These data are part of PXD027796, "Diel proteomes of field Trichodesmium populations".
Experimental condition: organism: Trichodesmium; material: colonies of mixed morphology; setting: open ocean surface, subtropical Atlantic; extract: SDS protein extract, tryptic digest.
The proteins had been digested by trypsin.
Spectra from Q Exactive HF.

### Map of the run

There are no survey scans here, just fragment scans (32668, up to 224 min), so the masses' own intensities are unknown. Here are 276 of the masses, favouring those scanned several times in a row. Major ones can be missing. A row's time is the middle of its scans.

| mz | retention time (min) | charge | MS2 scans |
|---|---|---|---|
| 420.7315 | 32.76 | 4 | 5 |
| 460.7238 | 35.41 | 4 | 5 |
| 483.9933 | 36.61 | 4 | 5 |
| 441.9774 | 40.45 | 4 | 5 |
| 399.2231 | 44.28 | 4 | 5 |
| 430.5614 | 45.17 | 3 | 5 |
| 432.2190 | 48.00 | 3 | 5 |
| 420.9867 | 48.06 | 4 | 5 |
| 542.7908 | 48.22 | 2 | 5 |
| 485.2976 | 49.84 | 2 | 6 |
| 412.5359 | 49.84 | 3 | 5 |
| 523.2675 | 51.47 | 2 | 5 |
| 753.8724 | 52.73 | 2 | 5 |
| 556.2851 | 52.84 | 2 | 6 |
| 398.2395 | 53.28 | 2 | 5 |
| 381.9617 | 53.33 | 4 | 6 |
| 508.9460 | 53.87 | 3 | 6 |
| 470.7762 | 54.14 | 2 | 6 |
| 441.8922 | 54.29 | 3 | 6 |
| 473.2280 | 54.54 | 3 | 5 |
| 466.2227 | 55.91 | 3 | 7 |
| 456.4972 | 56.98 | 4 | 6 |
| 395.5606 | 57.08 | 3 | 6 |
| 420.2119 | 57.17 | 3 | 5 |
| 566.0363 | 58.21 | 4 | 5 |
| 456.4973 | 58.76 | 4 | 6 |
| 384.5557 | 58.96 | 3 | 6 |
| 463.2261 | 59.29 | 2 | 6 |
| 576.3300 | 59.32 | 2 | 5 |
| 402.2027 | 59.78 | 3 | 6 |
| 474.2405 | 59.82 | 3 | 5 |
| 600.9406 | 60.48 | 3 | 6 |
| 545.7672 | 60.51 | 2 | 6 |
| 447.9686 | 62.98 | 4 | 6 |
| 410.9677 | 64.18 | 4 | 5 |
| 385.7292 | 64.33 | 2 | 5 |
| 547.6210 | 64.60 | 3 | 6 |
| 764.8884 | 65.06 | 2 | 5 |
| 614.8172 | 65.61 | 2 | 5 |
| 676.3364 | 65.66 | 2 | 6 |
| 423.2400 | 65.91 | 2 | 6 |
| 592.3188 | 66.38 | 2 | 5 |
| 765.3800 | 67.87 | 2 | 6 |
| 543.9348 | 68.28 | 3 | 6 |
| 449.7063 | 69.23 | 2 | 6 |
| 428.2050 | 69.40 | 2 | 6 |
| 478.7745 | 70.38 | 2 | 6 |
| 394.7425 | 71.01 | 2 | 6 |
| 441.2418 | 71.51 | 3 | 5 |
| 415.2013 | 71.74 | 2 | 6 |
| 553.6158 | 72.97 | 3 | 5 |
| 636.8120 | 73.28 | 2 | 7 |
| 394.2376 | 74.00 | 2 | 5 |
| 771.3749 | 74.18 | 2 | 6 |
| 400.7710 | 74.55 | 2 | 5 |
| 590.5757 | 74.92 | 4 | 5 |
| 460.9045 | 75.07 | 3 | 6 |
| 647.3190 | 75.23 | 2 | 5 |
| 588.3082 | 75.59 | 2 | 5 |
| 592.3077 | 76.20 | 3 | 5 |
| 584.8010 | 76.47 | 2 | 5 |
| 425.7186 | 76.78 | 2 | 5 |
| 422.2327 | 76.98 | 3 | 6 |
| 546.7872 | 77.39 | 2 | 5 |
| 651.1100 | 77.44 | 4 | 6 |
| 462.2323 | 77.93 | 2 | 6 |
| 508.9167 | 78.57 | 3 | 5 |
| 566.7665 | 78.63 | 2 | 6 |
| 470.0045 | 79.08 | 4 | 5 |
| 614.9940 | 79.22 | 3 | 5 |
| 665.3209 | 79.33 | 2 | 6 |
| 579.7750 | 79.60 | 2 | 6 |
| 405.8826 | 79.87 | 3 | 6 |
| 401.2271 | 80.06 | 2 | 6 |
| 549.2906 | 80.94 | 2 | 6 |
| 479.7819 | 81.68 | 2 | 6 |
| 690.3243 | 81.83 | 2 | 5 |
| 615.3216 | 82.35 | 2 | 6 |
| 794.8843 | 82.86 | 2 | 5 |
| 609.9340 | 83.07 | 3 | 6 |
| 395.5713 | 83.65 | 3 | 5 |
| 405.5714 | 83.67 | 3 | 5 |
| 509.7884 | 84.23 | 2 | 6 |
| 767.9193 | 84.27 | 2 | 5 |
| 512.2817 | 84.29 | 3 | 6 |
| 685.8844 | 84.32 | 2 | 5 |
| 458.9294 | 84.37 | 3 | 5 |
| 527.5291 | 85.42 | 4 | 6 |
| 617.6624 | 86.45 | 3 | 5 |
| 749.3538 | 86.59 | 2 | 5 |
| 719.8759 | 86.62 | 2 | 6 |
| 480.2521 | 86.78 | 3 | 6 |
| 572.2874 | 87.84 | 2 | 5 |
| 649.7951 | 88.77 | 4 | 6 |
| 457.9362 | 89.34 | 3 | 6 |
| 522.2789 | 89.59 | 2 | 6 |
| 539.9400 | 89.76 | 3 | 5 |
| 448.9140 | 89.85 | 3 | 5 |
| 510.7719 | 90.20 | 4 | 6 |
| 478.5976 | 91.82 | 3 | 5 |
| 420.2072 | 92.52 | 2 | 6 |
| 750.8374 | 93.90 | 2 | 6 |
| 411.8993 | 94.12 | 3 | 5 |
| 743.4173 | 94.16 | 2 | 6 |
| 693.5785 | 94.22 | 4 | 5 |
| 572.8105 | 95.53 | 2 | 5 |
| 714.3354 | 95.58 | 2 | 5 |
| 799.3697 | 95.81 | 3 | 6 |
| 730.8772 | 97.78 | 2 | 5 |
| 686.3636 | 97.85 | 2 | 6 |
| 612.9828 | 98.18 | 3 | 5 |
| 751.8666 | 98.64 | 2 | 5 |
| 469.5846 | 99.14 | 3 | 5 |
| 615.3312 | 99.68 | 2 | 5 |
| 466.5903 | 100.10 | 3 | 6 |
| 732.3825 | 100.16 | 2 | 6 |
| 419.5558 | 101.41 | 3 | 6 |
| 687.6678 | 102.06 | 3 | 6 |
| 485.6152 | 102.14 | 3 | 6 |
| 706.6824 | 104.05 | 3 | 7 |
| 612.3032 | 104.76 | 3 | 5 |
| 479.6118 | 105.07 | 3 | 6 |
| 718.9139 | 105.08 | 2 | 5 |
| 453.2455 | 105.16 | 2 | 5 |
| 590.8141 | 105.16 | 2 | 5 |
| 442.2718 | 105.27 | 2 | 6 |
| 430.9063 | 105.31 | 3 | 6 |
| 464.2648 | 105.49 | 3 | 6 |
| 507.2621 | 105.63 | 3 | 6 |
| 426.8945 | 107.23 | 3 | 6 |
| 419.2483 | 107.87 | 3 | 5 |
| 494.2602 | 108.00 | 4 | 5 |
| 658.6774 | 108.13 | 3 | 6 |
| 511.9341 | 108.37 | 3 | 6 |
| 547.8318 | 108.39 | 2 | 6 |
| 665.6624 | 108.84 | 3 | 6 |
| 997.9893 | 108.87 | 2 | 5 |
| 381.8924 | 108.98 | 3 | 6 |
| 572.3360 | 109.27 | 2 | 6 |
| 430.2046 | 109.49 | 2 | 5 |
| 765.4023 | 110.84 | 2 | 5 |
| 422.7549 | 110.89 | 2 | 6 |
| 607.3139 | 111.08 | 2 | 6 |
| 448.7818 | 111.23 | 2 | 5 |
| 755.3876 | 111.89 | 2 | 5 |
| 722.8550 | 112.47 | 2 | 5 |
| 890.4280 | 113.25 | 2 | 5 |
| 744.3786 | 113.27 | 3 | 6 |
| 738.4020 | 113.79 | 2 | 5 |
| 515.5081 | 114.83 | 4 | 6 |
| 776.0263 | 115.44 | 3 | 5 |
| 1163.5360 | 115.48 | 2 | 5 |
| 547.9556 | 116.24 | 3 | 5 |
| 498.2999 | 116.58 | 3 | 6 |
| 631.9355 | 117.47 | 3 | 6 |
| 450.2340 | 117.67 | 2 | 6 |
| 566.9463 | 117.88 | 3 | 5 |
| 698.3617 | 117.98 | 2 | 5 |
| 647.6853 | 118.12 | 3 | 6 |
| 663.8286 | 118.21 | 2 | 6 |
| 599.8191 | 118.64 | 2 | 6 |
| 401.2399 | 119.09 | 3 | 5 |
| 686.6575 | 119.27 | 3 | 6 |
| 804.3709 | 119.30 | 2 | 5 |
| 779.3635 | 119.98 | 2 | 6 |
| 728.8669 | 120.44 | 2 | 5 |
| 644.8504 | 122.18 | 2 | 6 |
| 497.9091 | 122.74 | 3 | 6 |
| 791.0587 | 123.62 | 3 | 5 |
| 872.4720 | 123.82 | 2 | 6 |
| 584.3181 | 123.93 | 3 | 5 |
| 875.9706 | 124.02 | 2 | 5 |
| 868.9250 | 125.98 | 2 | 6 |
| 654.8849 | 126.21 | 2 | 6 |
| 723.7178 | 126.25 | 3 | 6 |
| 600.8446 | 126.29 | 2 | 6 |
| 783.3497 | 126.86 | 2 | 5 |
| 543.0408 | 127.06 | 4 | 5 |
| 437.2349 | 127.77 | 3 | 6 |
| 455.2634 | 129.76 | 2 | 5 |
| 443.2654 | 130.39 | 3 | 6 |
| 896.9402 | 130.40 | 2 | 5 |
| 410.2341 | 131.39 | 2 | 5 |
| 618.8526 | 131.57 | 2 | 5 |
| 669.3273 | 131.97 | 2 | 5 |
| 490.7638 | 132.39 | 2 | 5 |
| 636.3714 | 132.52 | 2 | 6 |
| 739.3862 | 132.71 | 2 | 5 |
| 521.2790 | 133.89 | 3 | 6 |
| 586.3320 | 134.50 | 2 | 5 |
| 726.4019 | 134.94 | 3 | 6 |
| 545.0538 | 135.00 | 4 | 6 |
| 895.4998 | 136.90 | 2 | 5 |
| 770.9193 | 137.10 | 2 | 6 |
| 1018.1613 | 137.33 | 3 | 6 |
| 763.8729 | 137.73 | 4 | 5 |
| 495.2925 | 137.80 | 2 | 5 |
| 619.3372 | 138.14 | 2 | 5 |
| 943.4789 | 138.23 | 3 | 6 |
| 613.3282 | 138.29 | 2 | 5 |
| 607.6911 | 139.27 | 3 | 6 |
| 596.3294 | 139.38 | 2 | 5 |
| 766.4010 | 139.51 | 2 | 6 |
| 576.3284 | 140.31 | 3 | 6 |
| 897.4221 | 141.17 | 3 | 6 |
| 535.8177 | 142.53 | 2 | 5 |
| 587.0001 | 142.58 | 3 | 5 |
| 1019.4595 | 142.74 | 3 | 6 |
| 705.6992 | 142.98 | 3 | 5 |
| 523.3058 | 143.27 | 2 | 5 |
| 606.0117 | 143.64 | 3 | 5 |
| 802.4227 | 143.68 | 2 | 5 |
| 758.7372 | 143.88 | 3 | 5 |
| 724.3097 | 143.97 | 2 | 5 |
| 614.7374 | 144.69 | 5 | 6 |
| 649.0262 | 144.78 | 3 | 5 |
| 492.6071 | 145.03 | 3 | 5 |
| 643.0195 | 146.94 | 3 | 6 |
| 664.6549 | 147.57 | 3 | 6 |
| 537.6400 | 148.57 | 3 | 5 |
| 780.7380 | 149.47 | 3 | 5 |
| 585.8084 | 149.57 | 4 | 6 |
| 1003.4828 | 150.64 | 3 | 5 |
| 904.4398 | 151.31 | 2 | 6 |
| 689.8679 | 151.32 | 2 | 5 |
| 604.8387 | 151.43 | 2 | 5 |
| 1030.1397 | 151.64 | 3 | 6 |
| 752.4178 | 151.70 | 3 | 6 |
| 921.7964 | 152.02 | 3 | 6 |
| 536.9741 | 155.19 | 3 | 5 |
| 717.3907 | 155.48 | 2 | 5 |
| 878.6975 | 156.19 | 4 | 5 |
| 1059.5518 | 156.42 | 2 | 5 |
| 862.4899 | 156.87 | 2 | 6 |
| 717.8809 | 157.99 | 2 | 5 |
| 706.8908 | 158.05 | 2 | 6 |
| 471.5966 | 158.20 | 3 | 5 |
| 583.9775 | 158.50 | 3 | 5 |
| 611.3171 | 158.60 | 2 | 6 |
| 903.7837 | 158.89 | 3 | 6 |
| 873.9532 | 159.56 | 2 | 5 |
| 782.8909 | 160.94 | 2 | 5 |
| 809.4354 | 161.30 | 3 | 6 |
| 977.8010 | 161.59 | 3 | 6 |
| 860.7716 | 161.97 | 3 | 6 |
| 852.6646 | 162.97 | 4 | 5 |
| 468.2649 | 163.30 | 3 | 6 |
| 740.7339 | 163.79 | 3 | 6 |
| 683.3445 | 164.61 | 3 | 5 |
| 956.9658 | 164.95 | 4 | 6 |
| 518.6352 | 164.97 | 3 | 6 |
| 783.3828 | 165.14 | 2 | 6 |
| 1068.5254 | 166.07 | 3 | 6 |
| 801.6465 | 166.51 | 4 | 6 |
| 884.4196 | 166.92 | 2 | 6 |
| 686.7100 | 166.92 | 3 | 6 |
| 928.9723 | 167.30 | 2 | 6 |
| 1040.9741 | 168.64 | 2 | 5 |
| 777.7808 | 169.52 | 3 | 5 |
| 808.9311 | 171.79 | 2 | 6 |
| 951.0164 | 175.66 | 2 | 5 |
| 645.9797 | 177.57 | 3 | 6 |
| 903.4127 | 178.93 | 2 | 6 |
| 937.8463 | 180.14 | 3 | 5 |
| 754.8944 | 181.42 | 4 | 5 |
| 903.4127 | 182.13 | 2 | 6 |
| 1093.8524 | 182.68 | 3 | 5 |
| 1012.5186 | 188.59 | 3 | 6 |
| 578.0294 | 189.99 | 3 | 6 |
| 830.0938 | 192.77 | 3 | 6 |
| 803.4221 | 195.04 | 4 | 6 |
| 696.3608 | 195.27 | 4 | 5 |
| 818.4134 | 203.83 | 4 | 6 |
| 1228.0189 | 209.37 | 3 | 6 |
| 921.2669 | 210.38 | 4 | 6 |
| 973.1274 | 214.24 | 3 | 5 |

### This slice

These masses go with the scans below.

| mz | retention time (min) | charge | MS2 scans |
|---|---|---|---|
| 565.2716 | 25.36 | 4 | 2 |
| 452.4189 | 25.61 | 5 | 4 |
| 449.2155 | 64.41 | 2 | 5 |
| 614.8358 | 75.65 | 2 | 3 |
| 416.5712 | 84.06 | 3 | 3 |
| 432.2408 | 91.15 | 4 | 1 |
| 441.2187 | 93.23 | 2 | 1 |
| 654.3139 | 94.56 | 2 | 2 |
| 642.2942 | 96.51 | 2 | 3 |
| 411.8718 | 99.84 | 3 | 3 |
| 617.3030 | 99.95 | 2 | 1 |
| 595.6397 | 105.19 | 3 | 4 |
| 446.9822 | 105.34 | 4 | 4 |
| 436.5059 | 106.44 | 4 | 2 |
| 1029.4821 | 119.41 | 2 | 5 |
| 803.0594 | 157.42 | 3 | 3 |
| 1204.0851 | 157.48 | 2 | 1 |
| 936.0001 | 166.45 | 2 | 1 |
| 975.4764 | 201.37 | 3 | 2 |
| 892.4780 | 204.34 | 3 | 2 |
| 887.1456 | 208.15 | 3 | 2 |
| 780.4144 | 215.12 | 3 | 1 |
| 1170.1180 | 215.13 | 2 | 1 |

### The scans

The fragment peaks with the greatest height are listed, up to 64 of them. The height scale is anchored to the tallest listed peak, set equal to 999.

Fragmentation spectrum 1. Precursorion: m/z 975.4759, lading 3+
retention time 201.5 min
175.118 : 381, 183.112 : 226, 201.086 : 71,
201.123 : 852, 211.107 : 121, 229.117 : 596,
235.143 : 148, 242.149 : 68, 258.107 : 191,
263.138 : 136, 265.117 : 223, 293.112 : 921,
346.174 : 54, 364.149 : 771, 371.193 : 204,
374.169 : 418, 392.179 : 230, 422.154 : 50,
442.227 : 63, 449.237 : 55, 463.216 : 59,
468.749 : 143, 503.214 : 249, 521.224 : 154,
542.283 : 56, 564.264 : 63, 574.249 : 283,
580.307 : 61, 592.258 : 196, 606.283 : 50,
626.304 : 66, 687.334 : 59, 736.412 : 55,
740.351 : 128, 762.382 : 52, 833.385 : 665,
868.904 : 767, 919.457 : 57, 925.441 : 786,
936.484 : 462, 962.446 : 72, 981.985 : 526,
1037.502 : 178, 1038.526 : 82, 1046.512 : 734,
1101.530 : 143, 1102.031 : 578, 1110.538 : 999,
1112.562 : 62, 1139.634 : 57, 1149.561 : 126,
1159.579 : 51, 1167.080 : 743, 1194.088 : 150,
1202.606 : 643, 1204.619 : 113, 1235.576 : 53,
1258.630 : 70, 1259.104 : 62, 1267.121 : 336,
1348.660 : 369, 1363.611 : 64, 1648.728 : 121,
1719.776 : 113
Best hit: EVYEALQELLAGEVEAEDAERYIER
ID confidence: 0.99
Annotation:
175.118 → y1+
580.307 → y4+
736.412 → y5+
936.484 → y7+
468.749 → y7++
626.304 → y10++
740.351 → y12++
833.385 → y14++
868.904 → y15++
925.441 → y16++
981.985 → y17++
1046.512 → y18++
1110.538 → y19++
1167.080 → y20++
1202.606 → y21++
1267.121 → y22++
1348.660 → y23++
229.117 → b2+
392.179 → b3+
521.224 → b4+
592.258 → b5+
962.446 → b8+
919.457 → y7-NH3+
1363.611 → y11-NH3+
1648.728 → y14-NH3+
1719.776 → y15-NH3+
1037.502 → y18-H2O++
1101.530 → y19-H2O++
1102.031 → y19-NH3++
1194.088 → y21-NH3++
211.107 → b2-H2O+
374.169 → b3-H2O+
503.214 → b4-H2O+
574.249 → b5-H2O+
687.334 → b6-H2O+
201.123 → a2+
564.264 → a5+
201.086 → internal EA
235.143 → internal VY-CO
242.149 → internal LQ
258.107 → internal QE
263.138 → internal VY
265.117 → internal YE-CO
293.112 → internal YE
364.149 → internal YEA
371.193 → internal LQE
442.227 → internal EALQ
463.216 → internal VYEA

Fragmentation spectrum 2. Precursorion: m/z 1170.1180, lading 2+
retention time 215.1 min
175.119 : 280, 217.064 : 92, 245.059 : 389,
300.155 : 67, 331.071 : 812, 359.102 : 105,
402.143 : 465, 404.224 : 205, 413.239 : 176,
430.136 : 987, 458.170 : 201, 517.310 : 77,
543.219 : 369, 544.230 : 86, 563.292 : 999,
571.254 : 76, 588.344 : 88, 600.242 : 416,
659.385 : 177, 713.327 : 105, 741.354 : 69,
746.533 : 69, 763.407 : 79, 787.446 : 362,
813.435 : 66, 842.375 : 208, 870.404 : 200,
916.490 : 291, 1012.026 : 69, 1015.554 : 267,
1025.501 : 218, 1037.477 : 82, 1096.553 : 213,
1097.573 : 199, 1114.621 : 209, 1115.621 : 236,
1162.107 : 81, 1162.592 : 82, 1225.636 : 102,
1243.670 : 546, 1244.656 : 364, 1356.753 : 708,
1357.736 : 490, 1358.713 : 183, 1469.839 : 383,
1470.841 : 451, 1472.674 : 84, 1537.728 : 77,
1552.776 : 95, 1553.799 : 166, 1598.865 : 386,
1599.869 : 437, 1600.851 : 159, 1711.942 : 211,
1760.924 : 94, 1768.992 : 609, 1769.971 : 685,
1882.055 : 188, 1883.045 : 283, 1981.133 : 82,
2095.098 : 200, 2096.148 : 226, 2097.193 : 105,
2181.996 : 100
Best hit: M[Oxidation]D[Dehydrated]NVIGLEIIEVVEQAAIASAR
ID confidence: 0.90
Annotation:
175.119 → y1+
404.224 → y4+
517.310 → y5+
588.344 → y6+
659.385 → y7+
787.446 → y8+
916.490 → y9+
1015.554 → y10+
1114.621 → y11+
1243.670 → y12+
1356.753 → y13+
1469.839 → y14+
1598.865 → y15+
1711.942 → y16+
1768.992 → y17+
1882.055 → y18+
1981.133 → y19+
245.059 → b2+
359.102 → b3+
458.170 → b4+
571.254 → b5+
741.354 → b7+
870.404 → b8+
1096.553 → b10+
1225.636 → b11+
1552.776 → b14+
1097.573 → y11-NH3+
217.064 → a2+
300.155 → internal GLE
413.239 → internal IGLE
1115.621 → y11+ 13C
1470.841 → y14+ 13C
1599.869 → y15+ 13C
1883.045 → y18+ 13C

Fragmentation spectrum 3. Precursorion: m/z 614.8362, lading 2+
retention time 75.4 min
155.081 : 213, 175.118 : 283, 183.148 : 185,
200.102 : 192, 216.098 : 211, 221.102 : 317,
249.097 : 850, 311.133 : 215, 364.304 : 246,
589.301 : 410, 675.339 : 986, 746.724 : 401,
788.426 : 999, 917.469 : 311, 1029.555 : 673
Best hit: QAAGIIAQEATR
ID confidence: 0.85
Other candidates: another sequence or form (0.15)
Annotation:
175.118 → y1+
675.339 → y6+
788.426 → y7+
1029.555 → y10+
200.102 → b2+
311.133 → b4-NH3+

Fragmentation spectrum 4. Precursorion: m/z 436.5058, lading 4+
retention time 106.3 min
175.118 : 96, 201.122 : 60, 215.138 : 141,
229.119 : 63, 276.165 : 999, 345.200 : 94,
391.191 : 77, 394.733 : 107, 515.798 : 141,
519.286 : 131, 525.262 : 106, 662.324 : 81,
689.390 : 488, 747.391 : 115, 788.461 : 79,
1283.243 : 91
Best hit: VKVGETVELVGIKDTR
ID confidence: 0.90
Annotation:
175.118 → y1+
276.165 → y2+
391.191 → y3+
519.286 → y4+
689.390 → y6+
345.200 → y6++
788.461 → y7+
394.733 → y7++
515.798 → y9++
201.122 → internal TV
229.119 → internal VE

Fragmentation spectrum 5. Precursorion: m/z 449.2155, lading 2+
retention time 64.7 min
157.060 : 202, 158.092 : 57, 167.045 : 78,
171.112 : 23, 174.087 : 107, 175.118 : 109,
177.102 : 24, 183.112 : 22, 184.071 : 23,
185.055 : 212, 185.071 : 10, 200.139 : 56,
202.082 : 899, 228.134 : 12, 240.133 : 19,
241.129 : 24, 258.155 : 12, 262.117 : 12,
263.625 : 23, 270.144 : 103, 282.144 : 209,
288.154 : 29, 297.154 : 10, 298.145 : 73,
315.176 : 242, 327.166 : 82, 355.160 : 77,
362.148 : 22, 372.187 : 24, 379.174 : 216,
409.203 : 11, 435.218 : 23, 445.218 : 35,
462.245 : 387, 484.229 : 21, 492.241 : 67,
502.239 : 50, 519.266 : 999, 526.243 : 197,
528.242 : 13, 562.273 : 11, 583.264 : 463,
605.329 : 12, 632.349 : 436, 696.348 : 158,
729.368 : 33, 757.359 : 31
Best hit: SNLGFGM[Oxidation]R
ID confidence: 0.50
Other candidates: SNIGFGM[Oxidation]R (0.50)
Annotation (top candidate):
175.118 → y1+
379.174 → y3+
526.243 → y4+
263.625 → y4++
583.264 → y5+
696.348 → y6+
202.082 → b2+
372.187 → b4+
158.092 → y1-NH3+
258.155 → y2-CH4SO+
315.176 → y3-CH4SO+
362.148 → y3-NH3+
462.245 → y4-CH4SO+
519.266 → y5-CH4SO+
632.349 → y6-CH4SO+
184.071 → b2-H2O+
185.055 → b2-NH3+
297.154 → b3-H2O+
355.160 → b4-NH3+
174.087 → a2+
171.112 → internal LG
200.139 → internal NL-CO
228.134 → internal NL
262.117 → internal GFG

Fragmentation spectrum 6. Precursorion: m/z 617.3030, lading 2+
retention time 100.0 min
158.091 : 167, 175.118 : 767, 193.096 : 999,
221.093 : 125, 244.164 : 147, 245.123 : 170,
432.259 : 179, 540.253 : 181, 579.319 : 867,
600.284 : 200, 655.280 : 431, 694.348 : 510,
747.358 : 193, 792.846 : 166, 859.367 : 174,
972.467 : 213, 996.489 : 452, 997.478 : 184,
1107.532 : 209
Best hit: GYYRDFGLSR
ID confidence: 0.99
Annotation:
175.118 → y1+
432.259 → y4+
579.319 → y5+
694.348 → y6+
221.093 → b2+
540.253 → b4+
655.280 → b5+
859.367 → b7+
972.467 → b8+
158.091 → y1-NH3+
245.123 → y2-NH3+
996.489 → y8-NH3+
193.096 → a2+

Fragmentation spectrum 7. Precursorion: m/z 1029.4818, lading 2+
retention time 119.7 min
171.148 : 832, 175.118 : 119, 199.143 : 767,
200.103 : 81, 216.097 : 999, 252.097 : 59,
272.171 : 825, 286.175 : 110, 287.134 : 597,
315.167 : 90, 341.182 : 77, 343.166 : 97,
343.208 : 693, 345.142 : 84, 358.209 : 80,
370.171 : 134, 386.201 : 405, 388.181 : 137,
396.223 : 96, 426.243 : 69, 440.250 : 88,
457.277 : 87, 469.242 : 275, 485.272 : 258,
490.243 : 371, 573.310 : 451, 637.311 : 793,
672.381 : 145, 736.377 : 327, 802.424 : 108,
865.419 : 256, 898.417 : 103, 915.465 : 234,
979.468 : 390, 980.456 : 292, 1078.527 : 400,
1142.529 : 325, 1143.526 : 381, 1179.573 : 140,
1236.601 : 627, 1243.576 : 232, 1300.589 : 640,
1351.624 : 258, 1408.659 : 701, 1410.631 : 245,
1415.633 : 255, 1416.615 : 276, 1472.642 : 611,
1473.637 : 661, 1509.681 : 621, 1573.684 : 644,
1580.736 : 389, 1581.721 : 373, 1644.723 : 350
Best hit: VVSQATGDGTYNEVFM[Oxidation]APR
ID confidence: 0.99
Annotation:
175.118 → y1+
272.171 → y2+
343.208 → y3+
490.243 → y4+
637.311 → y5+
736.377 → y6+
865.419 → y7+
979.468 → y8+
1142.529 → y9+
1243.576 → y10+
1300.589 → y11+
1415.633 → y12+
1472.642 → y13+
1573.684 → y14+
1644.723 → y15+
199.143 → b2+
286.175 → b3+
485.272 → b5+
426.243 → y4-CH4SO+
573.310 → y5-CH4SO+
672.381 → y6-CH4SO+
915.465 → y8-CH4SO+
1078.527 → y9-CH4SO+
1179.573 → y10-CH4SO+
1236.601 → y11-CH4SO+
1351.624 → y12-CH4SO+
1580.736 → y15-CH4SO+
396.223 → b4-H2O+
898.417 → b10-H2O+
171.148 → a2+
457.277 → a5+
200.103 → internal QA
216.097 → internal SQ
287.134 → internal SQA
315.167 → internal VSQ
345.142 → internal ATGD
386.201 → internal VSQA
388.181 → internal SQAT
1143.526 → y9+ 13C
1473.637 → y13+ 13C

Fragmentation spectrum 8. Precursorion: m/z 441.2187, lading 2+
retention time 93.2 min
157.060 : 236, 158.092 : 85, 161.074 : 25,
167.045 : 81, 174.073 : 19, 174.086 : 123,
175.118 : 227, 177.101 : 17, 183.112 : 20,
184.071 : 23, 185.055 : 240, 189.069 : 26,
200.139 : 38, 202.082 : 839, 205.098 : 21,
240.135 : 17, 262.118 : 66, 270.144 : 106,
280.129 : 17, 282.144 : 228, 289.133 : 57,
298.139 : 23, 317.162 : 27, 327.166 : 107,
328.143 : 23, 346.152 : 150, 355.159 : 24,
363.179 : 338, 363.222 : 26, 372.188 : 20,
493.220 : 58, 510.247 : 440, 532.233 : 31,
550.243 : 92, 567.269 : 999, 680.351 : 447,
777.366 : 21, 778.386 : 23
Best hit: SNLGFGMR
ID confidence: 0.50
Other candidates: SNIGFGMR (0.50)
Annotation (top candidate):
175.118 → y1+
363.179 → y3+
510.247 → y4+
567.269 → y5+
680.351 → y6+
202.082 → b2+
372.188 → b4+
158.092 → y1-NH3+
289.133 → y2-NH3+
346.152 → y3-NH3+
493.220 → y4-NH3+
550.243 → y5-NH3+
777.366 → y7-NH3+
184.071 → b2-H2O+
185.055 → b2-NH3+
298.139 → b3-NH3+
355.159 → b4-NH3+
174.086 → a2+
161.074 → internal GM-CO
177.101 → internal GF-CO
189.069 → internal GM
205.098 → internal GF
262.118 → internal GFG

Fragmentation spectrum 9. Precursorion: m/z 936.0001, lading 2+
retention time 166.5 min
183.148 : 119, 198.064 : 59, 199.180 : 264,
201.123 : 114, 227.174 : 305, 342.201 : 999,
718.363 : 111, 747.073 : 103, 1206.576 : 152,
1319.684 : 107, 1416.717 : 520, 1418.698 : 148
Best hit: LIDIPISNC[Propionamide]INSEIQK
ID confidence: 0.35
Other candidates: another sequence or form (0.65)
Annotation:
718.363 → y6+
1206.576 → y10+
1319.684 → y11+
1416.717 → y12+
227.174 → b2+
342.201 → b3+
199.180 → a2+
201.123 → internal IS

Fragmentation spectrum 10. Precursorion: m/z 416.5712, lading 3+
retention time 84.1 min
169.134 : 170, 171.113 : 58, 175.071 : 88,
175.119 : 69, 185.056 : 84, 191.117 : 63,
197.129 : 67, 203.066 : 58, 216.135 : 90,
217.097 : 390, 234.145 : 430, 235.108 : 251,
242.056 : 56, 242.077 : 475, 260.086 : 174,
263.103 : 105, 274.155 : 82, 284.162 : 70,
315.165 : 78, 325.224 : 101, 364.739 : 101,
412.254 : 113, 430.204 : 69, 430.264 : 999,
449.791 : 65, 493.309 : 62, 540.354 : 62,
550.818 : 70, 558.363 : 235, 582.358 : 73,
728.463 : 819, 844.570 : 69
Best hit: FDSGIGIKPVSK
ID confidence: 0.99
Annotation:
234.145 → y2+
430.264 → y4+
558.363 → y5+
728.463 → y7+
364.739 → y7++
449.791 → y9++
493.309 → y10++
550.818 → y11++
263.103 → b2+
216.135 → y2-H2O+
412.254 → y4-H2O+
540.354 → y5-H2O+
235.108 → a2+
169.134 → internal PV-CO
171.113 → internal GI
175.071 → internal DS-CO
185.056 → internal DS-H2O
197.129 → internal PV
203.066 → internal DS
242.077 → internal DSG-H2O
260.086 → internal DSG
284.162 → internal PVS
315.165 → internal SGIG
325.224 → internal KPV

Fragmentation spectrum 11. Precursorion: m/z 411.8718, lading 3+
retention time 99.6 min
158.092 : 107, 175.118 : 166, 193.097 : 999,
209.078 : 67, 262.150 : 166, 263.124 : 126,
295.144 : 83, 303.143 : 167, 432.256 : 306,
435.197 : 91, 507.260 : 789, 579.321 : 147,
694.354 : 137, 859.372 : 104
Same neutral mass as scan 6, in a different charge state and at about the same time. Recurring here: that scan's b7+, y1+, y4+, y5+ and y6+.
Best hit: GYYRDFGLSR
ID confidence: 0.99
Annotation:
175.118 → y1+
262.150 → y2+
432.256 → y4+
579.321 → y5+
694.354 → y6+
507.260 → y8++
859.372 → b7+
158.092 → y1-NH3+
193.097 → a2+
435.197 → internal YRD

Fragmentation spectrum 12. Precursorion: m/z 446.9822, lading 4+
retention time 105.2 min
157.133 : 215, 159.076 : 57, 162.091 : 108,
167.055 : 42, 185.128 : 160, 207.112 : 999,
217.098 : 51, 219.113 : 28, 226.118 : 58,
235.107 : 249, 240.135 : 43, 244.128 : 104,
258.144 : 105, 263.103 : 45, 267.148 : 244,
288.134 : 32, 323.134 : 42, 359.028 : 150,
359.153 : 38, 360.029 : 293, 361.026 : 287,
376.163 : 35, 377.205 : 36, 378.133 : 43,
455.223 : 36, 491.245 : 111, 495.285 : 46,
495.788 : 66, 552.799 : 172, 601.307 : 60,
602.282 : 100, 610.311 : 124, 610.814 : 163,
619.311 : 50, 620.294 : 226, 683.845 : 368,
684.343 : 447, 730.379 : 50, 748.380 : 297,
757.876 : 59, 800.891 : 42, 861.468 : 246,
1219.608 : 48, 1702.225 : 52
Best hit: IASFFDDKIKENTEK
ID confidence: 0.99
Annotation:
377.205 → y3+
491.245 → y4+
620.294 → y5+
748.380 → y6+
861.468 → y7+
495.285 → y8++
552.799 → y9++
1219.608 → y10+
610.311 → y10++
683.845 → y11++
800.891 → y13++
185.128 → b2+
258.144 → y2-H2O+
602.282 → y5-H2O+
730.379 → y6-H2O+
601.307 → y10-H2O++
157.133 → a2+
359.153 → internal DDK
610.814 → y10++ 13C
684.343 → y11++ 13C

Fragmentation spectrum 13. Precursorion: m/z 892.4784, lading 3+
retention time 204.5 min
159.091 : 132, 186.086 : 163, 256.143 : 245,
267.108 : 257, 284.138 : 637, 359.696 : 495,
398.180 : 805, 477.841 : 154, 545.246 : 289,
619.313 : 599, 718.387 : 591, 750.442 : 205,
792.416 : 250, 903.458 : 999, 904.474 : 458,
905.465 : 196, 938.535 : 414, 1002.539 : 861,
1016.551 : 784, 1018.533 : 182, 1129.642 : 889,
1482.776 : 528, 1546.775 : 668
Best hit: HEPVGVVGQIIPWNFPLLM[Oxidation]QAWK
ID confidence: 0.90
Annotation:
792.416 → y6+
1002.539 → y8+
1546.775 → y12+
267.108 → b2+
619.313 → b6+
718.387 → b7+
359.696 → b7++
903.458 → b9+
1016.551 → b10+
1129.642 → b11+
1482.776 → y12-CH4SO+
186.086 → internal GQ
256.143 → internal PW-CO
284.138 → internal PW
398.180 → internal PWN
545.246 → internal PWNF
159.091 → imm(W)

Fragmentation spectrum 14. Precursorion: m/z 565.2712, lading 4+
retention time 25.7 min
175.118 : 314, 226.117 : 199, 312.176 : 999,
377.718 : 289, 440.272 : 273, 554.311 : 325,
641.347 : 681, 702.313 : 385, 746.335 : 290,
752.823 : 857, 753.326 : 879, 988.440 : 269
Best hit: GTRGESGGQTGHTYDISNKHR
ID confidence: 0.90
Annotation:
175.118 → y1+
312.176 → y2+
440.272 → y3+
554.311 → y4+
641.347 → y5+
377.718 → y6++
702.313 → b8+
988.440 → b11+
752.823 → b15++
753.326 → b15++ 13C

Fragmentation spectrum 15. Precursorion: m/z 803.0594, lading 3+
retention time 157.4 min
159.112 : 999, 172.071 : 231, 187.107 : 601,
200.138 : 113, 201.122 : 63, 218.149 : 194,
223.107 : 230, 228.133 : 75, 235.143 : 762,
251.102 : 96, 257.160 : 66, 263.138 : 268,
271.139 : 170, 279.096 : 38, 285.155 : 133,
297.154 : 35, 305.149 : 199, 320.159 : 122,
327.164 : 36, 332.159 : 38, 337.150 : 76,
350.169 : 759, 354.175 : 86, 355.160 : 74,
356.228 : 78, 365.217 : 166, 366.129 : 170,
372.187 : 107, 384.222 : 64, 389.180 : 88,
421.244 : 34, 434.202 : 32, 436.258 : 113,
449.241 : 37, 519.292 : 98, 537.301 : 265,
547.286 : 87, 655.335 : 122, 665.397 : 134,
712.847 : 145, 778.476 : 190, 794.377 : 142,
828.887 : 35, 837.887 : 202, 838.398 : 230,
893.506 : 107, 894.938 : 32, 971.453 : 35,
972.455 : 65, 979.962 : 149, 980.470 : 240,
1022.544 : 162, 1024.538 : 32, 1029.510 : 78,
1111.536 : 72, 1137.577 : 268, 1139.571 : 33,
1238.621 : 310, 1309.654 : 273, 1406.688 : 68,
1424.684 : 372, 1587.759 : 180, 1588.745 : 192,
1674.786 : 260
Best hit: SVYVGNLSYDATDEDLKTAFAK
ID confidence: 0.99
Annotation:
218.149 → y2+
365.217 → y3+
436.258 → y4+
537.301 → y5+
665.397 → y6+
778.476 → y7+
893.506 → y8+
1022.544 → y9+
1137.577 → y10+
1238.621 → y11+
1309.654 → y12+
655.335 → y12++
1424.684 → y13+
712.847 → y13++
1587.759 → y14+
794.377 → y14++
1674.786 → y15+
837.887 → y15++
979.962 → y18++
1029.510 → y19++
187.107 → b2+
350.169 → b3+
449.241 → b4+
200.138 → y2-H2O+
201.122 → y2-NH3+
519.292 → y5-H2O+
1406.688 → y13-H2O+
828.887 → y15-H2O++
971.453 → y18-NH3++
332.159 → b3-H2O+
159.112 → a2+
421.244 → a4+
172.071 → internal GN
223.107 → internal SY-CO
228.133 → internal NL
235.143 → internal VY-CO
251.102 → internal SY
263.138 → internal VY
271.139 → internal VGN
279.096 → internal YD
285.155 → internal GNL
320.159 → internal YVG
366.129 → internal SYD
372.187 → internal GNLS
384.222 → internal VGNL
434.202 → internal YVGN
980.470 → y18++ 13C

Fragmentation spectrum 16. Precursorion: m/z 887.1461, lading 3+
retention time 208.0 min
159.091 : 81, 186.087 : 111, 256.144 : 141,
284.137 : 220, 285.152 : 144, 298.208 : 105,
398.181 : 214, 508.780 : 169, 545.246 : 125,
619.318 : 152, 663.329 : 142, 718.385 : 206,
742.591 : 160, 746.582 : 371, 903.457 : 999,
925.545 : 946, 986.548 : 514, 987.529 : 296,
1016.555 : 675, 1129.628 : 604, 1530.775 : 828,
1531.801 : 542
Relative to scan 13, the neutral mass is about 16.00 Da lighter. Shared peaks include scan 13's b6+, b7+, b9+, b10+ and b11+. Moved by the same mass: scan 13's y8+ to 986.548, y12+ to 1530.775.
Best hit: HEPVGVVGQIIPWNFPLLMQAWK
ID confidence: 0.90
Annotation:
663.329 → y5+
986.548 → y8+
1530.775 → y12+
619.318 → b6+
718.385 → b7+
903.457 → b9+
1016.555 → b10+
508.780 → b10++
1129.628 → b11+
186.087 → internal GQ
256.144 → internal PW-CO
284.137 → internal PW
398.181 → internal PWN
545.246 → internal PWNF
159.091 → imm(W)

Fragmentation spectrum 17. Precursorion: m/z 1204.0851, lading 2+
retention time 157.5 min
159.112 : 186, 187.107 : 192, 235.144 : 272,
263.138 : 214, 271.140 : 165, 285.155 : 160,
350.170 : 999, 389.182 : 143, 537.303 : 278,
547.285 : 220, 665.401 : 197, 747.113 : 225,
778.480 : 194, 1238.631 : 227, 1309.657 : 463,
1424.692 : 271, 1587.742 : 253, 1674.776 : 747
The same neutral mass as scan 15, in a different charge state and at about the same time. Recurring here: that scan's y5+, y6+, y7+, y11+, y12+, y13+, y14+ and y15+.
Best hit: SVYVGNLSYDATDEDLKTAFAK
ID confidence: 0.90
Annotation:
537.303 → y5+
665.401 → y6+
778.480 → y7+
1238.631 → y11+
1309.657 → y12+
1424.692 → y13+
1587.742 → y14+
1674.776 → y15+
187.107 → b2+
350.170 → b3+
159.112 → a2+
235.144 → internal VY-CO
263.138 → internal VY
271.140 → internal VGN
285.155 → internal GNL

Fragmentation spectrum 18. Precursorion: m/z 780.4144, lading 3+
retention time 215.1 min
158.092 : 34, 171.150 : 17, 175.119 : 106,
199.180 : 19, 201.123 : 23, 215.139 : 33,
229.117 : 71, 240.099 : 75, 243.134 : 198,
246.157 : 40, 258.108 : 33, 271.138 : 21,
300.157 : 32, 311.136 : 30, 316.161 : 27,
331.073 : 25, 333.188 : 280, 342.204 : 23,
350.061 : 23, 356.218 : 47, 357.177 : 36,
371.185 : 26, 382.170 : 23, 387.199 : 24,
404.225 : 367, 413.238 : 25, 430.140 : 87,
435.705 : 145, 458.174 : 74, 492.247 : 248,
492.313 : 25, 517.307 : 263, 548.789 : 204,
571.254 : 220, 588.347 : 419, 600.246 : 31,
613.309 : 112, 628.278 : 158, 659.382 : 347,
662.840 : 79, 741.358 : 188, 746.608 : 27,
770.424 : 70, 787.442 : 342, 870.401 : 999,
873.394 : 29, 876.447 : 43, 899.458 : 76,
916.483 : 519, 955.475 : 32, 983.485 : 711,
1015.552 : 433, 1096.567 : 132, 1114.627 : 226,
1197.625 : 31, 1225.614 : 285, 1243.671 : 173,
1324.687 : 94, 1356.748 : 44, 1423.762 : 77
Same neutral mass as scan 2, in a different charge state and at about the same time. The peaks in common include scan 2's y6+, y7+, y8+, y9+, y10+, y11+, y12+ and y13+.
Best hit: M[Oxidation]D[Dehydrated]NVIGLEIIEVVEQAAIASAR
ID confidence: 0.85
Other candidates: another sequence or form (0.15)
Annotation:
175.119 → y1+
246.157 → y2+
333.188 → y3+
404.225 → y4+
517.307 → y5+
588.347 → y6+
659.382 → y7+
787.442 → y8+
916.483 → y9+
1015.552 → y10+
1114.627 → y11+
1243.671 → y12+
1356.748 → y13+
458.174 → b4+
571.254 → b5+
628.278 → b6+
741.358 → b7+
870.401 → b8+
983.485 → b9+
1096.567 → b10+
1225.614 → b11+
1324.687 → b12+
1423.762 → b13+
158.092 → y1-NH3+
316.161 → y3-NH3+
387.199 → y4-NH3+
770.424 → y8-NH3+
899.458 → y9-NH3+
1197.625 → a11+
201.123 → internal EV-CO
215.139 → internal LE-CO
229.117 → internal EV
240.099 → internal EQ-H2O
243.134 → internal LE
258.108 → internal EQ
271.138 → internal QAA
300.157 → internal GLE
311.136 → internal D[Dehydrated]NV
342.204 → internal IEV
356.218 → internal LEI
357.177 → internal VEQ
413.238 → internal IGLE

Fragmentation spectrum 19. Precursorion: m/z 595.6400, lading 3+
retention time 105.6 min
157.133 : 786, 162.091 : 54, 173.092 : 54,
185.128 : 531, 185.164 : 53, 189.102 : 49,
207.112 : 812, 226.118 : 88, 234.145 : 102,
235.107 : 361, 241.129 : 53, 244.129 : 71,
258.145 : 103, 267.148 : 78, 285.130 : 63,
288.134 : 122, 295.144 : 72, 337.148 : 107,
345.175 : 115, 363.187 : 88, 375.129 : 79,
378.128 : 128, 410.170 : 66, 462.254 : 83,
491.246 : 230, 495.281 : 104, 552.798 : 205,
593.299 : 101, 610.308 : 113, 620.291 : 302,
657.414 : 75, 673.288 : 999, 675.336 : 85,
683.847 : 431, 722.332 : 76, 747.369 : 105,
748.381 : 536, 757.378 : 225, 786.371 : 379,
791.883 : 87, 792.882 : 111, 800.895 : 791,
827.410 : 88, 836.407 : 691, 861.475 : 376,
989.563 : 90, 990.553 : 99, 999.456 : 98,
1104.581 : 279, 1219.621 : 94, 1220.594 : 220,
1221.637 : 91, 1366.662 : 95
Same neutral mass as scan 12, in a different charge state and at about the same time. The peaks in common include that scan's y6+, y7+, y8++, y9++, y10+, y10++, y11++ and y13++.
Best hit: IASFFDDKIKENTEK
ID confidence: 0.99
Annotation:
189.102 → y3++
491.246 → y4+
620.291 → y5+
748.381 → y6+
861.475 → y7+
989.563 → y8+
495.281 → y8++
1104.581 → y9+
552.798 → y9++
1219.621 → y10+
610.308 → y10++
1366.662 → y11+
683.847 → y11++
757.378 → y12++
800.895 → y13++
836.407 → y14++
185.128 → b2+
258.145 → y2-H2O+
675.336 → y11-NH3++
791.883 → y13-H2O++
827.410 → y14-H2O++
157.133 → a2+
207.112 → internal SF-CO
235.107 → internal SF
244.129 → internal DK
267.148 → internal FF-CO
295.144 → internal FF
378.128 → internal FDD
410.170 → internal FFD

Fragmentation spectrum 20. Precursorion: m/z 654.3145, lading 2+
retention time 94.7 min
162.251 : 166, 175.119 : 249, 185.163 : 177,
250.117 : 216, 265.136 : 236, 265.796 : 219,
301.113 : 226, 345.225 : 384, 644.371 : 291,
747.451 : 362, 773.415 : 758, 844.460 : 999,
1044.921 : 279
Best hit: ANDYAEAIN[Deamidated]GIR
ID confidence: 0.98
Annotation:
175.119 → y1+
345.225 → y3+
644.371 → y6+
773.415 → y7+
301.113 → b3+

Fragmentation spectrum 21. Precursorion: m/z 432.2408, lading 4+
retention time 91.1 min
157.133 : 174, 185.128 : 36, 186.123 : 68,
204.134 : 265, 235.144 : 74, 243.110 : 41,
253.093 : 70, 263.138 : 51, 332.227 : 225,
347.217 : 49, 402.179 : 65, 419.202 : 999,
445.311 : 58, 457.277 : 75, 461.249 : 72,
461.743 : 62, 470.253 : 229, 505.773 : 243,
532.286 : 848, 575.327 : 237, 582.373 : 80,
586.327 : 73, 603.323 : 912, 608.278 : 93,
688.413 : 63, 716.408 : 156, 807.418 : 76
Best hit: RFDIALAGGQDHLKGK
ID confidence: 0.99
Annotation:
204.134 → y2+
332.227 → y3+
445.311 → y4+
582.373 → y5+
470.253 → y9++
505.773 → y10++
419.202 → b3+
532.286 → b4+
603.323 → b5+
716.408 → b6+
186.123 → y2-H2O+
461.249 → y9-H2O++
461.743 → y9-NH3++
402.179 → b3-NH3+
575.327 → a5+
688.413 → a6+
157.133 → internal IA-CO
185.128 → internal IA
243.110 → internal GGQ
253.093 → internal DH

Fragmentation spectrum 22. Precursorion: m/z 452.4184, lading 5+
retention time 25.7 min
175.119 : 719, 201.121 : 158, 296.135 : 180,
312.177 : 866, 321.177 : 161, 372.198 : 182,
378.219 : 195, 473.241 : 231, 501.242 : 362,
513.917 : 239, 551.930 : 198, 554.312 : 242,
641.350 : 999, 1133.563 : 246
The same neutral mass as scan 14, in a different charge state and at about the same time. The peaks in common include that scan's y1+, y2+, y4+ and y5+.
Best hit: GTRGESGGQTGHTYDISNKHR
ID confidence: 0.90
Annotation:
175.119 → y1+
312.177 → y2+
554.312 → y4+
641.350 → y5+
321.177 → y5++
1133.563 → y9+
372.198 → b4+
501.242 → b5+
201.121 → internal IS
296.135 → internal TGH

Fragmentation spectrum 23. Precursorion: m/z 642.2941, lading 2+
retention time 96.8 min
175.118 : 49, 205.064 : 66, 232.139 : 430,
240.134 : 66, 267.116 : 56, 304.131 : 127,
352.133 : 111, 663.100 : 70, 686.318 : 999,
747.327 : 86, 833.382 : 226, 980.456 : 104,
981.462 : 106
Best hit: VGM[Oxidation]FFPNQN[Deamidated]GR
ID confidence: 0.98
Annotation:
175.118 → y1+
232.139 → y2+
686.318 → y6+
833.382 → y7+
980.456 → y8+
304.131 → b3+
240.134 → b3-CH4SO+
205.064 → internal GM[Oxidation]
352.133 → internal GM[Oxidation]F
981.462 → y8+ 13C

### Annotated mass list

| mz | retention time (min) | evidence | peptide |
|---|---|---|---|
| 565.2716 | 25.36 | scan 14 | GTRGESGGQTGHTYDISNKHR |
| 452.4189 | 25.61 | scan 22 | GTRGESGGQTGHTYDISNKHR |
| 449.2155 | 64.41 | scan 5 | SNLGFGM[Oxidation]R (I or L uncertain) |
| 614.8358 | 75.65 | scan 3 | QAAGIIAQEATR |
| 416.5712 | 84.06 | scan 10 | FDSGIGIKPVSK |
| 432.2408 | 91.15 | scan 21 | RFDIALAGGQDHLKGK |
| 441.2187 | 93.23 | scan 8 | SNLGFGMR (I or L uncertain) |
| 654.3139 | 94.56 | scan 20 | ANDYAEAIN[Deamidated]GIR |
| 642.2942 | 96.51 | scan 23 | VGM[Oxidation]FFPNQN[Deamidated]GR |
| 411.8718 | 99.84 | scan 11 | GYYRDFGLSR |
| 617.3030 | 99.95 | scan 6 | GYYRDFGLSR |
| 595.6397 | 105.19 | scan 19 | IASFFDDKIKENTEK |
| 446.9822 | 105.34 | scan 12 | IASFFDDKIKENTEK |
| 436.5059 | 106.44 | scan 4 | VKVGETVELVGIKDTR |
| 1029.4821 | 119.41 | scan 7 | VVSQATGDGTYNEVFM[Oxidation]APR |
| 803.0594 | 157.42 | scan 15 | SVYVGNLSYDATDEDLKTAFAK |
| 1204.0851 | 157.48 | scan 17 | SVYVGNLSYDATDEDLKTAFAK |
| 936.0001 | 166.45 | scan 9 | LIDIPISNC[Propionamide]INSEIQK (only a guess) |
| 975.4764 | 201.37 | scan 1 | EVYEALQELLAGEVEAEDAERYIER |
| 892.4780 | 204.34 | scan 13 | HEPVGVVGQIIPWNFPLLM[Oxidation]QAWK |
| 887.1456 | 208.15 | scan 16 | HEPVGVVGQIIPWNFPLLMQAWK |
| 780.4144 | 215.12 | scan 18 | M[Oxidation]D[Dehydrated]NVIGLEIIEVVEQAAIASAR |
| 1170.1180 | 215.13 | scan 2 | M[Oxidation]D[Dehydrated]NVIGLEIIEVVEQAAIASAR |